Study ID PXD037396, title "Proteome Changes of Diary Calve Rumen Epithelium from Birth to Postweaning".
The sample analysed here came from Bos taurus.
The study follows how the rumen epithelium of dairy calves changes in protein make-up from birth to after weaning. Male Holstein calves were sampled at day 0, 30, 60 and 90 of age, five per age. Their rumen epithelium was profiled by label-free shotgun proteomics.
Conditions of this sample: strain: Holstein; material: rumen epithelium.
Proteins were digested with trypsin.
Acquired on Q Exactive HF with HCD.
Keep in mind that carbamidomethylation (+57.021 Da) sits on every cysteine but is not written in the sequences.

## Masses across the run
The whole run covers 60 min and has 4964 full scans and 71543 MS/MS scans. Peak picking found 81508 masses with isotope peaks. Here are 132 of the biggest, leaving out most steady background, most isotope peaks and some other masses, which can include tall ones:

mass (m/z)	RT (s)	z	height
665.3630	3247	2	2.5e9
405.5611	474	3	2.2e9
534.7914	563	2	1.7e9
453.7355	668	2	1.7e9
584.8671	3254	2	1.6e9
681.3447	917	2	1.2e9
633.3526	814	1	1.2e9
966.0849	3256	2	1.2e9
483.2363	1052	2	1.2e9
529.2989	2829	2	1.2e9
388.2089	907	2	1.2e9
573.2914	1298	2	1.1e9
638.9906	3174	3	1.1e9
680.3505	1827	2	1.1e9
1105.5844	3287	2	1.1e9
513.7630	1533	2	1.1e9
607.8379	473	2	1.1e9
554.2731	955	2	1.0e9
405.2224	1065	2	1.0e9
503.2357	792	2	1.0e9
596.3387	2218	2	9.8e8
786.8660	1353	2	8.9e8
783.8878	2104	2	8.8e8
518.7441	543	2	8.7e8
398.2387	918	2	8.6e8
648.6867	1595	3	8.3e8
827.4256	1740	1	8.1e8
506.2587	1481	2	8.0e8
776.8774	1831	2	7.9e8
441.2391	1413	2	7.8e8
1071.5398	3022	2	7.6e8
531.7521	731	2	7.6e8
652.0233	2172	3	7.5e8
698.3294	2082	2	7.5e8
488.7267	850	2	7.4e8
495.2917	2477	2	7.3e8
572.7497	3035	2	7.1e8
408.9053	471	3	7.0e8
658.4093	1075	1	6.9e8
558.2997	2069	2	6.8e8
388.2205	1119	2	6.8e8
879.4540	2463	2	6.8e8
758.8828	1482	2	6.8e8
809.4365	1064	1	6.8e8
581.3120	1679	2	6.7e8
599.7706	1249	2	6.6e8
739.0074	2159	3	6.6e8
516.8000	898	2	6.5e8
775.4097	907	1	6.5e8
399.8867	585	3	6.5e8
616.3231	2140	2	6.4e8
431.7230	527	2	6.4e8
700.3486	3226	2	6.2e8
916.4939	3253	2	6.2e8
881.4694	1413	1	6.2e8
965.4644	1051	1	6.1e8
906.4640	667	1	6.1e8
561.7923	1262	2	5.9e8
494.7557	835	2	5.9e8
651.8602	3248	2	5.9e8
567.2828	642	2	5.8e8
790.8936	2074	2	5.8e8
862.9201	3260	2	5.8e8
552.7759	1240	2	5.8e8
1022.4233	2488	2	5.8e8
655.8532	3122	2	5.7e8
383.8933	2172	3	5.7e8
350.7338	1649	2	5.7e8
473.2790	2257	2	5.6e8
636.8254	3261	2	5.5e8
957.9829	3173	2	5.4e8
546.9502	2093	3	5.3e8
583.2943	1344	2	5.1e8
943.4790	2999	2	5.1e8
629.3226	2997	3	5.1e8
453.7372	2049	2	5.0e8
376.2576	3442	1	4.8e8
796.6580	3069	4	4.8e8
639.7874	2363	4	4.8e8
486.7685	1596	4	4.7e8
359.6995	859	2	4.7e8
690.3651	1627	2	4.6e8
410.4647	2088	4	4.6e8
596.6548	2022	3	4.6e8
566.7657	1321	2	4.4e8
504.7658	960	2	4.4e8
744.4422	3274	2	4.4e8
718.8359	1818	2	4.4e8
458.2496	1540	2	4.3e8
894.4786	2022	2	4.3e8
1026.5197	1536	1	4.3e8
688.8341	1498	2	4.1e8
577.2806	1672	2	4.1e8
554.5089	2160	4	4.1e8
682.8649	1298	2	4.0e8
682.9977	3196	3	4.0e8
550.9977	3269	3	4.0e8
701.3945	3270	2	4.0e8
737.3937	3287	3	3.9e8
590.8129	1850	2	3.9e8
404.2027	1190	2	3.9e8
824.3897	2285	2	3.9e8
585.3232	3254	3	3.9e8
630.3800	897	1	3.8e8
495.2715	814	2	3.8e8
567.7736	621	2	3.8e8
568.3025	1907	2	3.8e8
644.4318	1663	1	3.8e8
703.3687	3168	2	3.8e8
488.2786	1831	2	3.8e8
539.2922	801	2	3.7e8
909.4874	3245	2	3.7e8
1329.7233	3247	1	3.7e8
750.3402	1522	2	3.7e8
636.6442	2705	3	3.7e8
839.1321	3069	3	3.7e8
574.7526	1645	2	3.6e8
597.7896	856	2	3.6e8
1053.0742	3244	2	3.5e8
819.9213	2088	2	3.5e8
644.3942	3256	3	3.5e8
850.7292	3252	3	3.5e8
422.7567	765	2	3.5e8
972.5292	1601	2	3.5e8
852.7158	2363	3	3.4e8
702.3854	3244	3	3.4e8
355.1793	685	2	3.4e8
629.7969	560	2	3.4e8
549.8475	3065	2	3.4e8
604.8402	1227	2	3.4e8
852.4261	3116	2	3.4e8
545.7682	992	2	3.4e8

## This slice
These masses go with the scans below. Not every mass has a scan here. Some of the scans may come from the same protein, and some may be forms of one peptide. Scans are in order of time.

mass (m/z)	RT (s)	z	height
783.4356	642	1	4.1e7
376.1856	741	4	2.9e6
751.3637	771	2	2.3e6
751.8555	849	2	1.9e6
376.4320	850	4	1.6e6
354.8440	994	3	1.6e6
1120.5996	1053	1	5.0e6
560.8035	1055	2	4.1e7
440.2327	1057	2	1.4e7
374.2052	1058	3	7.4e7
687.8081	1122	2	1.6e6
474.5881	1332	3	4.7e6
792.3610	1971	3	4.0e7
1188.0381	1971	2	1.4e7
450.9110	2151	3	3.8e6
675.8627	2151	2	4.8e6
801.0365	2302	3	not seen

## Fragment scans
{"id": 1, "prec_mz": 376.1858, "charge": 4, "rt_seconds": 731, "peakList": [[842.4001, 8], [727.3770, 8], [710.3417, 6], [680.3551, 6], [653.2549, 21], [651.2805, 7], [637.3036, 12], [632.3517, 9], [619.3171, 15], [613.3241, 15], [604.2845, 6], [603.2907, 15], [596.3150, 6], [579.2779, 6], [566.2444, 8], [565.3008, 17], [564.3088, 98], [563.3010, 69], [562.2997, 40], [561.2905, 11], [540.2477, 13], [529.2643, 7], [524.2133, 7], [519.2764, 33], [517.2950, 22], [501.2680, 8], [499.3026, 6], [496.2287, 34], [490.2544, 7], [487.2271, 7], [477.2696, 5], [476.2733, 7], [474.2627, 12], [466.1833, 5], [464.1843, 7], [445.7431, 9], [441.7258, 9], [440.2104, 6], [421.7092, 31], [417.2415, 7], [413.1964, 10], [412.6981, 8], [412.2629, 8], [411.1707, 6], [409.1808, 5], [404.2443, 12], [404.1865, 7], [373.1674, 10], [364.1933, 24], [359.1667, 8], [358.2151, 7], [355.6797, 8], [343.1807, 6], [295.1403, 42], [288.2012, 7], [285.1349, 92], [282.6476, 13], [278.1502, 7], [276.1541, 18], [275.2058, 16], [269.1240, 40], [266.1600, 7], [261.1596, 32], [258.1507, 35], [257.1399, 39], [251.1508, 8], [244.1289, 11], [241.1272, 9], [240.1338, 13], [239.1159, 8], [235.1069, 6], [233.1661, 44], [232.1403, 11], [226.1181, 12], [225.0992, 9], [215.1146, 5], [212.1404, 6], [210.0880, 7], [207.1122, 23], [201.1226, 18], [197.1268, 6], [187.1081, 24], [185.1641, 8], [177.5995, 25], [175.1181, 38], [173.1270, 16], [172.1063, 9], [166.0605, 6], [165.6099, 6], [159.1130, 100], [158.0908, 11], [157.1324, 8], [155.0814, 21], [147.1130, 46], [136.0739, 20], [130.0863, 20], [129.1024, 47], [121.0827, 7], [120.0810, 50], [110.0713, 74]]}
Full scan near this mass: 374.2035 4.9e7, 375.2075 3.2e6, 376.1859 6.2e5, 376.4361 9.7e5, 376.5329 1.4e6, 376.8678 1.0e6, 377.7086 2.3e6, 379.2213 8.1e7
ID: IFPGNMDNNSHKK, probability 0.99
Assignments: 110.0713 -> imm. H, 120.0810 -> imm. F, 129.1024 -> y1-H2O, 147.1130 -> y1, 233.1661 -> a2, 269.1240 -> internal PGN, 261.1596 -> b2, 421.7092 -> y7(2+), 364.1933 -> y6(2+), 130.0863 -> y1-NH3, 275.2058 -> y2, 413.1964 -> y7-NH3(2+), 842.4001 -> y7, 355.6797 -> y6-NH3(2+), 727.3770 -> y6, 412.6981 -> y7-H2O(2+), 412.2629 -> y3, 121.0827 -> imm. F 13C, 358.2151 -> b3, 487.2271 -> y8(2+), 529.2643 -> b5, 499.3026 -> y4, 710.3417 -> y6-NH3, 596.3150 -> y5-NH3

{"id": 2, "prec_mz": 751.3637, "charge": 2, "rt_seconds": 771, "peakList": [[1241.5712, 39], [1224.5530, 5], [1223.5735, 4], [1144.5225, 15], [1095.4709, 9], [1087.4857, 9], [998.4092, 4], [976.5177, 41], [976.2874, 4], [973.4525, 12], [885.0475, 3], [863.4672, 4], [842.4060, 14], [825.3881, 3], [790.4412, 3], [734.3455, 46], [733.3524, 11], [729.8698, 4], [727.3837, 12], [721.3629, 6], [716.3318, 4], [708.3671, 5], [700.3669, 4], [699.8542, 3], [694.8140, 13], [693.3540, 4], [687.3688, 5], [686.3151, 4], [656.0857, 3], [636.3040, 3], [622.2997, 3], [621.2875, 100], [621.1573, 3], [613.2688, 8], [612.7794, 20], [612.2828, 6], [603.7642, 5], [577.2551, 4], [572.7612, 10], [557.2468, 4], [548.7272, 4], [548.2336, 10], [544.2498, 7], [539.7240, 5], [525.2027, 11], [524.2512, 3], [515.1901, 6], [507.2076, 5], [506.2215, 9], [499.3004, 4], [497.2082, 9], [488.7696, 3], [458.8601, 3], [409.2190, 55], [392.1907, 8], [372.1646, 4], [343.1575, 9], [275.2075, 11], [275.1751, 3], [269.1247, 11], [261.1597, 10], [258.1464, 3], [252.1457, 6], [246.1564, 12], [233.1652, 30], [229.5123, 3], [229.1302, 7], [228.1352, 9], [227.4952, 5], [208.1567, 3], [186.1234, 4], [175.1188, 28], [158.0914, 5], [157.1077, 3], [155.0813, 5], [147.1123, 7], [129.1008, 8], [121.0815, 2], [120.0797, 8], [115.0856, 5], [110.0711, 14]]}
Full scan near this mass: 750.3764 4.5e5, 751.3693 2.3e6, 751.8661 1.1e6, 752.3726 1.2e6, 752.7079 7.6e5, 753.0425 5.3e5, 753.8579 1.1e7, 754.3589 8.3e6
The same neutral mass as scan 1, in a different charge state. The peaks in common include scan 1's b2, y1, y2, y4, y6 and y7.
ID: IFPGNMDNNSHKK, probability 0.99
Assignments: 621.2875 -> y11(2+), 1241.5712 -> y11, 233.1652 -> a2, 612.7794 -> y11-NH3(2+), 1144.5225 -> y10, 110.0711 -> imm. H, 842.4060 -> y7, 694.8140 -> y12(2+), 727.3837 -> y6, 973.4525 -> y8, 275.2075 -> y2, 269.1247 -> internal PGN, 261.1597 -> b2, 572.7612 -> y10(2+), 1087.4857 -> y9, 120.0797 -> imm. F, 129.1008 -> y1-H2O, 147.1123 -> y1, 544.2498 -> y9(2+), 515.1901 -> internal PGNMD, 612.2828 -> y11-H2O(2+), 1224.5530 -> y11-NH3, 155.0813 -> internal PG, 686.3151 -> y12-NH3(2+), 499.3004 -> y4, 825.3881 -> y7-NH3

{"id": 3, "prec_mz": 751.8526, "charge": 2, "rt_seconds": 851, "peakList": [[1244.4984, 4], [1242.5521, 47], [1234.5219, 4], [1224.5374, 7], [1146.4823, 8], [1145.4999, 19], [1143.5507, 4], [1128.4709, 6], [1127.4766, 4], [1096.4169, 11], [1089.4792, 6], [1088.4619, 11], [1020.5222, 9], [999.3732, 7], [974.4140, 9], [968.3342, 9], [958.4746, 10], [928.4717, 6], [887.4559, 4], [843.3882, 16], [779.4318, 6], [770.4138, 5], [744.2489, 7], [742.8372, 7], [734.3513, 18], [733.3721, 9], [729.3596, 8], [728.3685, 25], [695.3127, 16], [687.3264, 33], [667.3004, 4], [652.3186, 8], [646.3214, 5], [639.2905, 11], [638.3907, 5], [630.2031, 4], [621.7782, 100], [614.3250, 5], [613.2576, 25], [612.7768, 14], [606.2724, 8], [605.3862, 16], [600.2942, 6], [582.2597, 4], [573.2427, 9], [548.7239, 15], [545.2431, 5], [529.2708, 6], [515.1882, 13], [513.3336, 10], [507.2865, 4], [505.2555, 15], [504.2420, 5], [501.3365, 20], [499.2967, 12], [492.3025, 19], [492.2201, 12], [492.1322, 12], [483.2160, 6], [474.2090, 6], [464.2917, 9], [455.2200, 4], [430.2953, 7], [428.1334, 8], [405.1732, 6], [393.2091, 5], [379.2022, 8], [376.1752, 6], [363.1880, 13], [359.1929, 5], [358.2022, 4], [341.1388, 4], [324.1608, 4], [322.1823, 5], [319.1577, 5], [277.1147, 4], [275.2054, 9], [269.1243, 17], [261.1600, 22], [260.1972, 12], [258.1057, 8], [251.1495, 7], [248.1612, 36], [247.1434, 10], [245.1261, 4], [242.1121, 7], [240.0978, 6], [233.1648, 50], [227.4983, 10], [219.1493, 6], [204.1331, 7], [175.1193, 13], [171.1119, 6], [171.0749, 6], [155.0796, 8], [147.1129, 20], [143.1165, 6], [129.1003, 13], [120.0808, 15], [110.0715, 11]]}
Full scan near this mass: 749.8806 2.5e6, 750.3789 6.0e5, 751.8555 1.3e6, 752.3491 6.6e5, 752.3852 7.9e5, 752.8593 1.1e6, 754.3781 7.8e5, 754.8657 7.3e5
Against scan 1, this peptide measures about 0.98 Da heavier. Shared peaks include that scan's b2, b5, y1, y2 and y4. Shifted by that mass: scan 1's y6 to 728.3685, y7 to 843.3882.
ID: IFPGNMDNN[+0.9840]SHKK, probability 0.95
Assignments: 621.7782 -> y11(2+), 233.1648 -> a2, 1242.5521 -> y11, 613.2576 -> y11-NH3(2+), 728.3685 -> y6, 261.1600 -> b2, 147.1129 -> y1, 1145.4999 -> y10, 269.1243 -> internal PGN, 843.3882 -> y7, 695.3127 -> y12(2+), 120.0808 -> imm. F, 612.7768 -> y11-H2O(2+), 515.1882 -> internal PGNMD, 129.1003 -> y1-H2O, 499.2967 -> y4, 110.0715 -> imm. H, 1088.4619 -> y9, 275.2054 -> y2, 573.2427 -> y10(2+), 155.0796 -> internal PG, 742.8372 -> p-H2O(2+), 1224.5374 -> y11-H2O, 1128.4709 -> y10-NH3, 529.2708 -> b5, 614.3250 -> y5, 245.1261 -> internal FP, 1127.4766 -> y10-H2O

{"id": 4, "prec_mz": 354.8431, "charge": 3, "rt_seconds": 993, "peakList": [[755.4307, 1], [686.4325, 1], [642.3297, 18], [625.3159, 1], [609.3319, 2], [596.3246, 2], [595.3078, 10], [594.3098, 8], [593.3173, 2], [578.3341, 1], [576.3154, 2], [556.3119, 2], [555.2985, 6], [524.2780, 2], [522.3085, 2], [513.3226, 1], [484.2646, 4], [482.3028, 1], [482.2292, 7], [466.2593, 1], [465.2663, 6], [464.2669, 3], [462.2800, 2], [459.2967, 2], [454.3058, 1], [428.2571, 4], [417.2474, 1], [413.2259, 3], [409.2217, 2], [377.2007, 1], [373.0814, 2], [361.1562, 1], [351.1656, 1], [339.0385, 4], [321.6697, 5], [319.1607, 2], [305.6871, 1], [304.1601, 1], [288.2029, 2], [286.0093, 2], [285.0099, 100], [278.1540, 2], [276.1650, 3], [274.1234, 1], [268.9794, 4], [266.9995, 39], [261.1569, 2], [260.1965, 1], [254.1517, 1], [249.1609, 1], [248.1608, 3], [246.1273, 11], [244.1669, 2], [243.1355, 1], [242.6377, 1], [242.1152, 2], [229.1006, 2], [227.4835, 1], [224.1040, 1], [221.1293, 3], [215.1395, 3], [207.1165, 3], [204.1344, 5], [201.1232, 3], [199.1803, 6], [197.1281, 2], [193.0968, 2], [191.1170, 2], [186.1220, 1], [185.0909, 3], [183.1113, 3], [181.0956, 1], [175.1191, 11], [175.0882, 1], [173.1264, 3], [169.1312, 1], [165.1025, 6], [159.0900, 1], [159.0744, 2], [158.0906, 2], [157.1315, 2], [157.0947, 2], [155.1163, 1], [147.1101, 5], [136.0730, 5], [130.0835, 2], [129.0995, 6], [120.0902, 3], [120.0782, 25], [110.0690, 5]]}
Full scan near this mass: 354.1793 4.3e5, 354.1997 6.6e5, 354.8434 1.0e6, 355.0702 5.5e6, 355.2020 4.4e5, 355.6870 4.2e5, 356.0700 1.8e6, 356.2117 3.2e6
ID: FCLSAAHTR, probability 0.99
Assignments: 120.0782 -> imm. F, 642.3297 -> y6, 175.1191 -> y1, 555.2985 -> y5, 110.0690 -> imm. H, 321.6697 -> y6(2+), 484.2646 -> y4, 413.2259 -> y3, 207.1165 -> y3(2+), 276.1650 -> y2, 278.1540 -> y5(2+), 158.0906 -> y1-NH3, 466.2593 -> y4-H2O, 242.6377 -> y4(2+), 625.3159 -> y6-NH3, 755.4307 -> y7, 361.1562 -> internal CLS

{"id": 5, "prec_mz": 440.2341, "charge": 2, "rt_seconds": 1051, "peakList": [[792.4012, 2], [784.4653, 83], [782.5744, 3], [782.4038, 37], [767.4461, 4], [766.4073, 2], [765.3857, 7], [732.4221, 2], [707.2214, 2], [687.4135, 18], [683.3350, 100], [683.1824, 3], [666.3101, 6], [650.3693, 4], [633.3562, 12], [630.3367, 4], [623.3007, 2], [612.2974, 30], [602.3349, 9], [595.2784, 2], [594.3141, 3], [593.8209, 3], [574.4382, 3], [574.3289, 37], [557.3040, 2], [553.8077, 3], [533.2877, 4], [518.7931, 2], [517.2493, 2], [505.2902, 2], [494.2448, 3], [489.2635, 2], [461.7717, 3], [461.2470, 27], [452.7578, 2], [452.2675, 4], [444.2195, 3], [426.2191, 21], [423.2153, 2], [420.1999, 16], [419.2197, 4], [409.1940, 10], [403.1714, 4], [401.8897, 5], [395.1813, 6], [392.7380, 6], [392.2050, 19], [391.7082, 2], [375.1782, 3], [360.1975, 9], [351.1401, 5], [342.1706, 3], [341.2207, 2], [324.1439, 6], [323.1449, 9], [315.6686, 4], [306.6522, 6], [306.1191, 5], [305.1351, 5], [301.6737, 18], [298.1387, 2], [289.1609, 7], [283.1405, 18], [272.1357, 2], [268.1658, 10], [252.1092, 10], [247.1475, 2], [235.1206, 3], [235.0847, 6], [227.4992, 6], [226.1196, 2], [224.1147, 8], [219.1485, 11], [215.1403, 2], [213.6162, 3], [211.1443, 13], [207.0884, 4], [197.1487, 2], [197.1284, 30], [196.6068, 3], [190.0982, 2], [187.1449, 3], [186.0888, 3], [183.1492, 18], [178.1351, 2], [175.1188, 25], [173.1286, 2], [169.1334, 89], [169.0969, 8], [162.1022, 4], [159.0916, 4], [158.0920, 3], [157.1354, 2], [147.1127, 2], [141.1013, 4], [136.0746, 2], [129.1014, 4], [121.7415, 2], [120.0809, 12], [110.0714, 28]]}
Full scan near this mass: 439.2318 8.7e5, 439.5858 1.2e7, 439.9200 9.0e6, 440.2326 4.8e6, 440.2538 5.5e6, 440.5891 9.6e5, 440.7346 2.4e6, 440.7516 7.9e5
ID: PVAWHNR, probability 0.99
Assignments: 683.3350 -> y5, 169.1334 -> a2, 782.4038 -> y6, 197.1284 -> b2, 612.2974 -> y4, 110.0714 -> imm. H, 175.1188 -> y1, 426.2191 -> y3, 268.1658 -> b3, 409.1940 -> y3-NH3, 252.1092 -> internal HN, 224.1147 -> internal HN-CO, 289.1609 -> y2, 395.1813 -> internal AWH, 666.3101 -> y5-NH3, 324.1439 -> internal WH, 306.6522 -> y4(2+), 159.0916 -> imm. W, 158.0920 -> y1-NH3, 342.1706 -> y5(2+), 391.7082 -> y6(2+), 272.1357 -> y2-NH3, 298.1387 -> y4-NH3(2+)

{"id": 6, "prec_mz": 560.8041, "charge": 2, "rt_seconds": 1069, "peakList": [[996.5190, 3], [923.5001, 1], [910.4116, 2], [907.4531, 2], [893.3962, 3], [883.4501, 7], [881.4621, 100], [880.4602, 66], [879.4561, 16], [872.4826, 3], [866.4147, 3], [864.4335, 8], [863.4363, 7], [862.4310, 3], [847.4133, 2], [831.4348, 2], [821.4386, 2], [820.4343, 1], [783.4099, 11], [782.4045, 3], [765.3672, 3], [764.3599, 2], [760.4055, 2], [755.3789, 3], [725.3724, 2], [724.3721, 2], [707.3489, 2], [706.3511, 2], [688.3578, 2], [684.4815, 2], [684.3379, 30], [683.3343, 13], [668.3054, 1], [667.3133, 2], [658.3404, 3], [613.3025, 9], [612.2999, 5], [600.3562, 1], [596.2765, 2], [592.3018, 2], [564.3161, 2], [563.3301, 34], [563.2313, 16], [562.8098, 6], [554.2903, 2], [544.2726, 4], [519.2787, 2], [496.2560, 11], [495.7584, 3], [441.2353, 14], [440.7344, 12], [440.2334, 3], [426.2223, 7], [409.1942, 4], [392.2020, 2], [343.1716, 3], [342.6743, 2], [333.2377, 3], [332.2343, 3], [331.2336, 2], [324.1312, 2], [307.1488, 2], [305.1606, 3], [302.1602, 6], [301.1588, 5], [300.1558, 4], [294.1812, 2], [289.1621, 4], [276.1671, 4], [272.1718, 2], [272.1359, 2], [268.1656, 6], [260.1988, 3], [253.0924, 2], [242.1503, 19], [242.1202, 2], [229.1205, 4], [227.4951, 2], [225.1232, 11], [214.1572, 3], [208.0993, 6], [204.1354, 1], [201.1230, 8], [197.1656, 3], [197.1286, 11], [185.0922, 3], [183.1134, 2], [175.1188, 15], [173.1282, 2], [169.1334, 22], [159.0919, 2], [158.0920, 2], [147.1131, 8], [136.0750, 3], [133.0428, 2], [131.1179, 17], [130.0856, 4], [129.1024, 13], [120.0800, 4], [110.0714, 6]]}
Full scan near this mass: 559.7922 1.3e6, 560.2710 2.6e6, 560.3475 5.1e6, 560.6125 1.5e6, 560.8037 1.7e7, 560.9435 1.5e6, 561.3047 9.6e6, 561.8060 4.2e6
Relative to scan 5, the neutral mass is about 241.14 Da heavier. The two peak together, so the shorter may have broken off the longer in the ion source. Recurring here: scan 5's y1, y2, y3, y4, y5 and y6.
ID: IQPVAWHNR, probability 0.99
Assignments: 242.1503 -> b2, 879.4561 -> y7, 175.1188 -> y1, 683.3343 -> y5, 225.1232 -> b2-NH3, 426.2223 -> y3, 110.0714 -> imm. H, 612.2999 -> y4, 289.1621 -> y2, 409.1942 -> y3-NH3, 782.4045 -> y6, 440.2334 -> y7(2+), 214.1572 -> a2, 862.4310 -> y7-NH3, 158.0920 -> y1-NH3, 159.0919 -> imm. W, 272.1359 -> y2-NH3

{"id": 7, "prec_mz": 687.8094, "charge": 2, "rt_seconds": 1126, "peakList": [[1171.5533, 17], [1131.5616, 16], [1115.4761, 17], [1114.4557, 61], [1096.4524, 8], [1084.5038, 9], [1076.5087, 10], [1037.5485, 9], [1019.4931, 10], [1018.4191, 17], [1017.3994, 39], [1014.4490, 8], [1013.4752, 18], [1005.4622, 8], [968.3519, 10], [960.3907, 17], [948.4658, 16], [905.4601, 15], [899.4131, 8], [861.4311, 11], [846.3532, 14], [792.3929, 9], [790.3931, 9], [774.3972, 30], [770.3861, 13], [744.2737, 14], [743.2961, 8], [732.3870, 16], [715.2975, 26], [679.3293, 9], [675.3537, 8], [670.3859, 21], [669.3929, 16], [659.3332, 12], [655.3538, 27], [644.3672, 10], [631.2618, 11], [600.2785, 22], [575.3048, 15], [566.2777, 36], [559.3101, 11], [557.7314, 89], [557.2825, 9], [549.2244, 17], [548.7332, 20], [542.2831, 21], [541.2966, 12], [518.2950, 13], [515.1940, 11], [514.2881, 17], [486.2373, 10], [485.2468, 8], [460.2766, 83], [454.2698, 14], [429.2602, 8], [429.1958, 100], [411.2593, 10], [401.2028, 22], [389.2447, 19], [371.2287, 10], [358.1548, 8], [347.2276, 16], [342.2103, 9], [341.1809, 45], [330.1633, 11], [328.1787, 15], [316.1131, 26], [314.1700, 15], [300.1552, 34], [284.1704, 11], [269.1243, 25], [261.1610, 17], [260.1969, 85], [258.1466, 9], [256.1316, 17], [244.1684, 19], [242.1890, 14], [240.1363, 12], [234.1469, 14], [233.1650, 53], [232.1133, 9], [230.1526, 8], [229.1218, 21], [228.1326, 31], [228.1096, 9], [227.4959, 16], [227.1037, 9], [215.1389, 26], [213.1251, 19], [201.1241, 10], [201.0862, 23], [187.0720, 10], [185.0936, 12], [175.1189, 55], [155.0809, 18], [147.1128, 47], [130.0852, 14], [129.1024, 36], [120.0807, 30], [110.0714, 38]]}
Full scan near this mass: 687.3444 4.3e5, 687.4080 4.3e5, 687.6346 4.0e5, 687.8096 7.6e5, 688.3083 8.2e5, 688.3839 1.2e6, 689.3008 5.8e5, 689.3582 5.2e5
Relative to scan 3, the neutral mass is about 128.09 Da lighter. Recurring here: that scan's b2 and y1. Shifted by that mass: that scan's y6 to 600.2785 (y5 here), y7 to 715.2975 (y6 here), y9 to 960.3907 (y8 here), y10 to 1017.3994 (y9 here), y11 to 1114.4557 (y10 here).
ID: IFPGNMDN[+0.9840]NSHK, probability 0.80; or IFPGNMDNN[+0.9840]SHK, probability 0.15
The doubt is over which residue is modified.
Assignments (top candidate): 557.7314 -> y10(2+), 1114.4557 -> y10, 233.1650 -> a2, 147.1128 -> y1, 1017.3994 -> y9, 110.0714 -> imm. H, 129.1024 -> y1-H2O, 120.0807 -> imm. F, 715.2975 -> y6, 269.1243 -> internal PGN, 600.2785 -> y5, 548.7332 -> y10-H2O(2+), 549.2244 -> y10-NH3(2+), 261.1610 -> b2, 960.3907 -> y8, 130.0852 -> y1-NH3, 846.3532 -> y7, 515.1940 -> internal PGNMD, 284.1704 -> y2, 631.2618 -> y11(2+), 485.2468 -> y4, 358.1548 -> y6(2+), 1096.4524 -> y10-H2O

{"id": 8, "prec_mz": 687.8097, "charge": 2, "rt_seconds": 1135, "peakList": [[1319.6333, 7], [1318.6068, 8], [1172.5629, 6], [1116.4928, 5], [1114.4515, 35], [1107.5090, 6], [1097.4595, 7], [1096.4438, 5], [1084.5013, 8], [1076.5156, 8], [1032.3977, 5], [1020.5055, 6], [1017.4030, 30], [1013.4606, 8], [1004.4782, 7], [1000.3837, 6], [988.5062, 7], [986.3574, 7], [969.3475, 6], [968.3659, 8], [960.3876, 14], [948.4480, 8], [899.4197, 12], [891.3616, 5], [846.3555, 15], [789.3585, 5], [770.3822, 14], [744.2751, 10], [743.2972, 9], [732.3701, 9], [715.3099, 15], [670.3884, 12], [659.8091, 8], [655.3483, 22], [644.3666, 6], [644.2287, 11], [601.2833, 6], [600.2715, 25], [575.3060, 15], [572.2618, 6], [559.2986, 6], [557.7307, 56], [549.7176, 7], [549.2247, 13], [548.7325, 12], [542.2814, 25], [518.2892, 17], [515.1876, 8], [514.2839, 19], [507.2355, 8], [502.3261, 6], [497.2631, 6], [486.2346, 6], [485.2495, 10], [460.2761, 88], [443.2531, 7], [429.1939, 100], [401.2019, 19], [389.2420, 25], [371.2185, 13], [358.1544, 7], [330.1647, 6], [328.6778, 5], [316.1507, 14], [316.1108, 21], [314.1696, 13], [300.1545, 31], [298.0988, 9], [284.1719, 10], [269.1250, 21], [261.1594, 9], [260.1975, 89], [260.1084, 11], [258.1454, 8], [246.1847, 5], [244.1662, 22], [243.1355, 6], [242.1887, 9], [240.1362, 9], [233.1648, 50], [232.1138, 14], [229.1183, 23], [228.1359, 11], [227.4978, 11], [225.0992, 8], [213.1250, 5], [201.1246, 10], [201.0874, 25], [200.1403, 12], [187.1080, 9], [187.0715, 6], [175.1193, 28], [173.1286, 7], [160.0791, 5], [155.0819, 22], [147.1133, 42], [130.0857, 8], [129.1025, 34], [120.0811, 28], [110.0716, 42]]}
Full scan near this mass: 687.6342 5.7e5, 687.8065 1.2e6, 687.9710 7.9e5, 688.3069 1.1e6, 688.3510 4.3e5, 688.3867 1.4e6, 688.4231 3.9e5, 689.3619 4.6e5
Against scan 3, the neutral mass is about 128.09 Da lighter. The peaks in common include scan 3's b2 and y1. Moved by the same mass: that scan's y6 to 600.2715 (y5 here), y7 to 715.3099 (y6 here), y9 to 960.3876 (y8 here), y10 to 1017.4030 (y9 here), y11 to 1114.4515 (y10 here).
ID: IFPGNMDN[+0.9840]NSHK, probability 0.70; or IFPGNMDNN[+0.9840]SHK, probability 0.30
The doubt is over which residue is modified.
Assignments (top candidate): 557.7307 -> y10(2+), 233.1648 -> a2, 110.0716 -> imm. H, 147.1133 -> y1, 1114.4515 -> y10, 129.1025 -> y1-H2O, 1017.4030 -> y9, 120.0811 -> imm. F, 600.2715 -> y5, 269.1250 -> internal PGN, 846.3555 -> y7, 715.3099 -> y6, 960.3876 -> y8, 549.2247 -> y10-NH3(2+), 548.7325 -> y10-H2O(2+), 485.2495 -> y4, 284.1719 -> y2, 261.1594 -> b2, 130.0857 -> y1-NH3, 358.1544 -> y6(2+), 1000.3837 -> y9-NH3, 1096.4438 -> y10-H2O

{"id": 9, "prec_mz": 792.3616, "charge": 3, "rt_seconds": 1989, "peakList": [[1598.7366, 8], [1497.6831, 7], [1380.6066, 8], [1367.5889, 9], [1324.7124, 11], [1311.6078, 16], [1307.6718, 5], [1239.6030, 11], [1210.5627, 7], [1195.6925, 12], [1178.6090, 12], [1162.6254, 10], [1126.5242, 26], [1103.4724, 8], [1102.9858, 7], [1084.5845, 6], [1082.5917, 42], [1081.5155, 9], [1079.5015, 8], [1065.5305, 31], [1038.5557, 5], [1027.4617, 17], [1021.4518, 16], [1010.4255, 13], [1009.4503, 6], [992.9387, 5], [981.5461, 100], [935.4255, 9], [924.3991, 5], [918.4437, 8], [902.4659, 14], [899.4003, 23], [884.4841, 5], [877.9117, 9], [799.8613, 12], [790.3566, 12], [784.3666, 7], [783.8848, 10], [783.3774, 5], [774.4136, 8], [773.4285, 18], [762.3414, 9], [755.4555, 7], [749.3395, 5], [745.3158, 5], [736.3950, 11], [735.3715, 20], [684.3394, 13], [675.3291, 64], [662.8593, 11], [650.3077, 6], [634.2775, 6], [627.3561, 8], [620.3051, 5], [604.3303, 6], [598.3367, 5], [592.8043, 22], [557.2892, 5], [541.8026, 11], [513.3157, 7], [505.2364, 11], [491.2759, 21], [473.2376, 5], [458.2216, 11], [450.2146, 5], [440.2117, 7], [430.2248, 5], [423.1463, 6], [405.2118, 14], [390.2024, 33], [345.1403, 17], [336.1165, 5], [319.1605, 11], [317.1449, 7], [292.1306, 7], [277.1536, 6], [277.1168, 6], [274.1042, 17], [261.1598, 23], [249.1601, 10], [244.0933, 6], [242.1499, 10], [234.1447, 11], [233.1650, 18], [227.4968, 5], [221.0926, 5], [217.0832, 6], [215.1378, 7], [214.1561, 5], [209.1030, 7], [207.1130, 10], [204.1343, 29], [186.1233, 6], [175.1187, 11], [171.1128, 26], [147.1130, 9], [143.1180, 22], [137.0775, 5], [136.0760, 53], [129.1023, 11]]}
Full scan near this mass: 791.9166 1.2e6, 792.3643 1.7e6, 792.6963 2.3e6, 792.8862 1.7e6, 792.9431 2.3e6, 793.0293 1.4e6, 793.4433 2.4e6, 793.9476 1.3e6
ID: VAYGDDGVTWTEYKDPGASESK, probability 0.99
Assignments: 675.3291 -> y7, 136.0760 -> imm. Y, 171.1128 -> b2, 899.4003 -> b16(2+), 143.1180 -> a2, 345.1403 -> internal GASE, 1311.6078 -> y12, 1021.4518 -> y19(2+), 790.3566 -> y8, 799.8613 -> y14(2+), 129.1023 -> y1-H2O, 234.1447 -> y2, 935.4255 -> y17(2+), 877.9117 -> y16(2+), 1081.5155 -> y10, 147.1130 -> y1, 918.4437 -> y9, 1598.7366 -> y14, 1497.6831 -> y13, 784.3666 -> b14-H2O(2+), 1210.5627 -> y11, 292.1306 -> internal AYG, 1102.9858 -> y20(2+), 336.1165 -> internal YGD, 450.2146 -> y4, 749.3395 -> y13(2+), 137.0775 -> imm. Y 13C, 992.9387 -> y18(2+)
Apparently also in the isolation window: IYQIYEGTAQIQR (2+), giving 175.1187 -> y1, 277.1536 -> b2, 405.2118 -> b3, 773.4285 -> y7, 902.4659 -> y8, 1065.5305 -> y9, 1178.6090 -> y10

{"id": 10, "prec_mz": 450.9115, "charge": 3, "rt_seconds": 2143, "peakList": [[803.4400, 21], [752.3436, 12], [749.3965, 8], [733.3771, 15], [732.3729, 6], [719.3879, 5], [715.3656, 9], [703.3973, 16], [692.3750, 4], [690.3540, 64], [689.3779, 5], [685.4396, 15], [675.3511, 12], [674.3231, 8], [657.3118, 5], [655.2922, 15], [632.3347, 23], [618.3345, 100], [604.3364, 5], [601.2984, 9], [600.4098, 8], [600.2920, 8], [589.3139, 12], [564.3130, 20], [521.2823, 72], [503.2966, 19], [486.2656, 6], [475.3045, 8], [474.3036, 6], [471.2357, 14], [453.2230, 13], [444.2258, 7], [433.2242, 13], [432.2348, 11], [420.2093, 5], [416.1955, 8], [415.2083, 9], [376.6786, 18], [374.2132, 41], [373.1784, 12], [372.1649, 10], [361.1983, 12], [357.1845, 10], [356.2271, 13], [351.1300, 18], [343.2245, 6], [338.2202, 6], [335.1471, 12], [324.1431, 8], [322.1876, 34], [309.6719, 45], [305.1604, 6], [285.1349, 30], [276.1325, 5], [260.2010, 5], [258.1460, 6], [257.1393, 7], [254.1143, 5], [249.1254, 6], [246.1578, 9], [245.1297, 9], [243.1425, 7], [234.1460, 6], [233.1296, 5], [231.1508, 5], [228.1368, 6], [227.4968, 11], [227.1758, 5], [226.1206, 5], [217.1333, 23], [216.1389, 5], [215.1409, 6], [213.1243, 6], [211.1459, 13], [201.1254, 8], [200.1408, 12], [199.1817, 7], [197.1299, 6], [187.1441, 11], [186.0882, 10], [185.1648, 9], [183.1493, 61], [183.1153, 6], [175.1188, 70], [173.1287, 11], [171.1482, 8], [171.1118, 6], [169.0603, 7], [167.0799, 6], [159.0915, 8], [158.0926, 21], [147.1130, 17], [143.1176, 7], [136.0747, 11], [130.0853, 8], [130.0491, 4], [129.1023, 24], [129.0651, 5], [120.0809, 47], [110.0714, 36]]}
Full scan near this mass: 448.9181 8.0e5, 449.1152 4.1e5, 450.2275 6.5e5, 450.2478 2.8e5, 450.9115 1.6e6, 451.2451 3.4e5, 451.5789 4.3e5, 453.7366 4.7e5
ID: KNIFETPFQAR, probability 0.99
Assignments: 618.3345 -> y5, 521.2823 -> y4, 175.1188 -> y1, 120.0809 -> imm. F, 309.6719 -> y5(2+), 374.2132 -> y3, 632.3347 -> b5, 158.0926 -> y1-NH3, 503.2966 -> b4, 733.3771 -> b6, 356.2271 -> b3, 357.1845 -> y3-NH3, 246.1578 -> y2, 715.3656 -> b6-H2O, 601.2984 -> y5-NH3, 475.3045 -> a4, 416.1955 -> y7-NH3(2+), 243.1425 -> b2, 444.2258 -> internal PFQA, 486.2656 -> b4-NH3, 338.2202 -> b3-H2O, 226.1206 -> b2-NH3, 719.3879 -> y6
Apparently also in the isolation window: HFSVEGQLEFR (3+), giving 285.1349 -> b2, 322.1876 -> y2, 372.1649 -> b3, 471.2357 -> b4, 564.3130 -> y4, 692.3750 -> y5, 749.3965 -> y6

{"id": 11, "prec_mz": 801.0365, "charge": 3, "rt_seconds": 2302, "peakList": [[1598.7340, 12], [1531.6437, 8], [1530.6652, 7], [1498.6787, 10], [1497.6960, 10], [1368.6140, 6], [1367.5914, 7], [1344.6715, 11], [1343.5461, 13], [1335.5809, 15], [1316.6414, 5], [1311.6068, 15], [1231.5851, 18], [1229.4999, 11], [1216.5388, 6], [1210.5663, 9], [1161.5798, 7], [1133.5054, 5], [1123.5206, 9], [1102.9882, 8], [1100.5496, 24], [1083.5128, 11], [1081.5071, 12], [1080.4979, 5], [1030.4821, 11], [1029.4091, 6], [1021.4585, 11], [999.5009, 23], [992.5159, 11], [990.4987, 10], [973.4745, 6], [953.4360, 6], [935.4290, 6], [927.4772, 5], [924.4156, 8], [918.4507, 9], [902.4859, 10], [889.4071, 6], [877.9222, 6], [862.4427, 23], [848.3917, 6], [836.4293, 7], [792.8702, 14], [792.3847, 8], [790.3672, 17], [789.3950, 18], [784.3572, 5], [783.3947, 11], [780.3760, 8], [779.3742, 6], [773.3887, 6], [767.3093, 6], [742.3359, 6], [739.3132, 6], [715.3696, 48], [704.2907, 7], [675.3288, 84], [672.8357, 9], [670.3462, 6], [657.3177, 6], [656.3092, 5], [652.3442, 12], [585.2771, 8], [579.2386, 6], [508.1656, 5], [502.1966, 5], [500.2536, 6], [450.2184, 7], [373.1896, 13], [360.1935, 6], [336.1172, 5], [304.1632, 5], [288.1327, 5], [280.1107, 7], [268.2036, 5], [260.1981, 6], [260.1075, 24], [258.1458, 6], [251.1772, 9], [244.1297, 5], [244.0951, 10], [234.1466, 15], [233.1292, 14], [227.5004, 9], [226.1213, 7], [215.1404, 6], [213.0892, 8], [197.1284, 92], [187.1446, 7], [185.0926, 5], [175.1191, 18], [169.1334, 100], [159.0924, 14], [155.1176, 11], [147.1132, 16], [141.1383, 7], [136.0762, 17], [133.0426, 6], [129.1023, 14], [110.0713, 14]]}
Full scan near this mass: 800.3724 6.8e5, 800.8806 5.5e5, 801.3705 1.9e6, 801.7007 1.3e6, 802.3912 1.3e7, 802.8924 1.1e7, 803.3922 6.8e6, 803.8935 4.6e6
Against scan 9, this peptide measures about 26.02 Da heavier. The peaks in common include that scan's y11, y12, y13, y14, y16(2+), y17(2+), y19(2+) and y20(2+).
ID: [+26.0157]-VAYGDDGVTWTEYKDPGASESK, probability 0.85
Assignments: 169.1334 -> a2, 197.1284 -> b2, 675.3288 -> y7, 136.0762 -> imm. Y, 790.3672 -> y8, 147.1132 -> y1, 1311.6068 -> y12, 234.1466 -> y2, 129.1023 -> y1-H2O, 159.0924 -> imm. W, 1081.5071 -> y10, 1598.7340 -> y14, 1021.4585 -> y19(2+), 1497.6960 -> y13, 918.4507 -> y9, 1210.5663 -> y11, 1102.9882 -> y20(2+), 704.2907 -> b7, 450.2184 -> y4, 226.1213 -> internal PGA, 935.4290 -> y17(2+), 877.9222 -> y16(2+), 258.1458 -> internal GVT, 360.1935 -> b3, 657.3177 -> y7-H2O, 656.3092 -> y12(2+), 336.1172 -> internal YGD

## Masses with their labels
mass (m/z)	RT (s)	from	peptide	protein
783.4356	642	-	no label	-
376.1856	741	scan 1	IFPGNMDNNSHKK	MFGE8
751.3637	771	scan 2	IFPGNMDNNSHKK	MFGE8
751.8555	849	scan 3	IFPGNMDNN[+0.9840]SHKK	MFGE8
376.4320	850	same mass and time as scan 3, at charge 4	IFPGNMDNN[+0.9840]SHKK	MFGE8
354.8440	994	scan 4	FCLSAAHTR	SPTLC2
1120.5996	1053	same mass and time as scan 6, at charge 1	IQPVAWHNR	MFGE8
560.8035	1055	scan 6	IQPVAWHNR	MFGE8
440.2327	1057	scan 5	PVAWHNR	MFGE8
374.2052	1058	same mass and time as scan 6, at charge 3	IQPVAWHNR	MFGE8
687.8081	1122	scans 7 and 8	IFPGNMDN[+0.9840]NSHK (site uncertain)	MFGE8
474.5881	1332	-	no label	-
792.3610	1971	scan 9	VAYGDDGVTWTEYKDPGASESK	MFGE8
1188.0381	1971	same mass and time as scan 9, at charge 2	VAYGDDGVTWTEYKDPGASESK	MFGE8
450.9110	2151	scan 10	KNIFETPFQAR	MFGE8
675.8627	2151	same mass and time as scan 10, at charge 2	KNIFETPFQAR	MFGE8
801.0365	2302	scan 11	[+26.0157]-VAYGDDGVTWTEYKDPGASESK	MFGE8

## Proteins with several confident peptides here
- Scans 1, 2, 3, 5, 6, 7, 8, 9, 10 and 11: 6 peptides of Lactadherin (MFGE8, Q95114). These scans cover residues 361-405 and 409-417 of its 427 residues.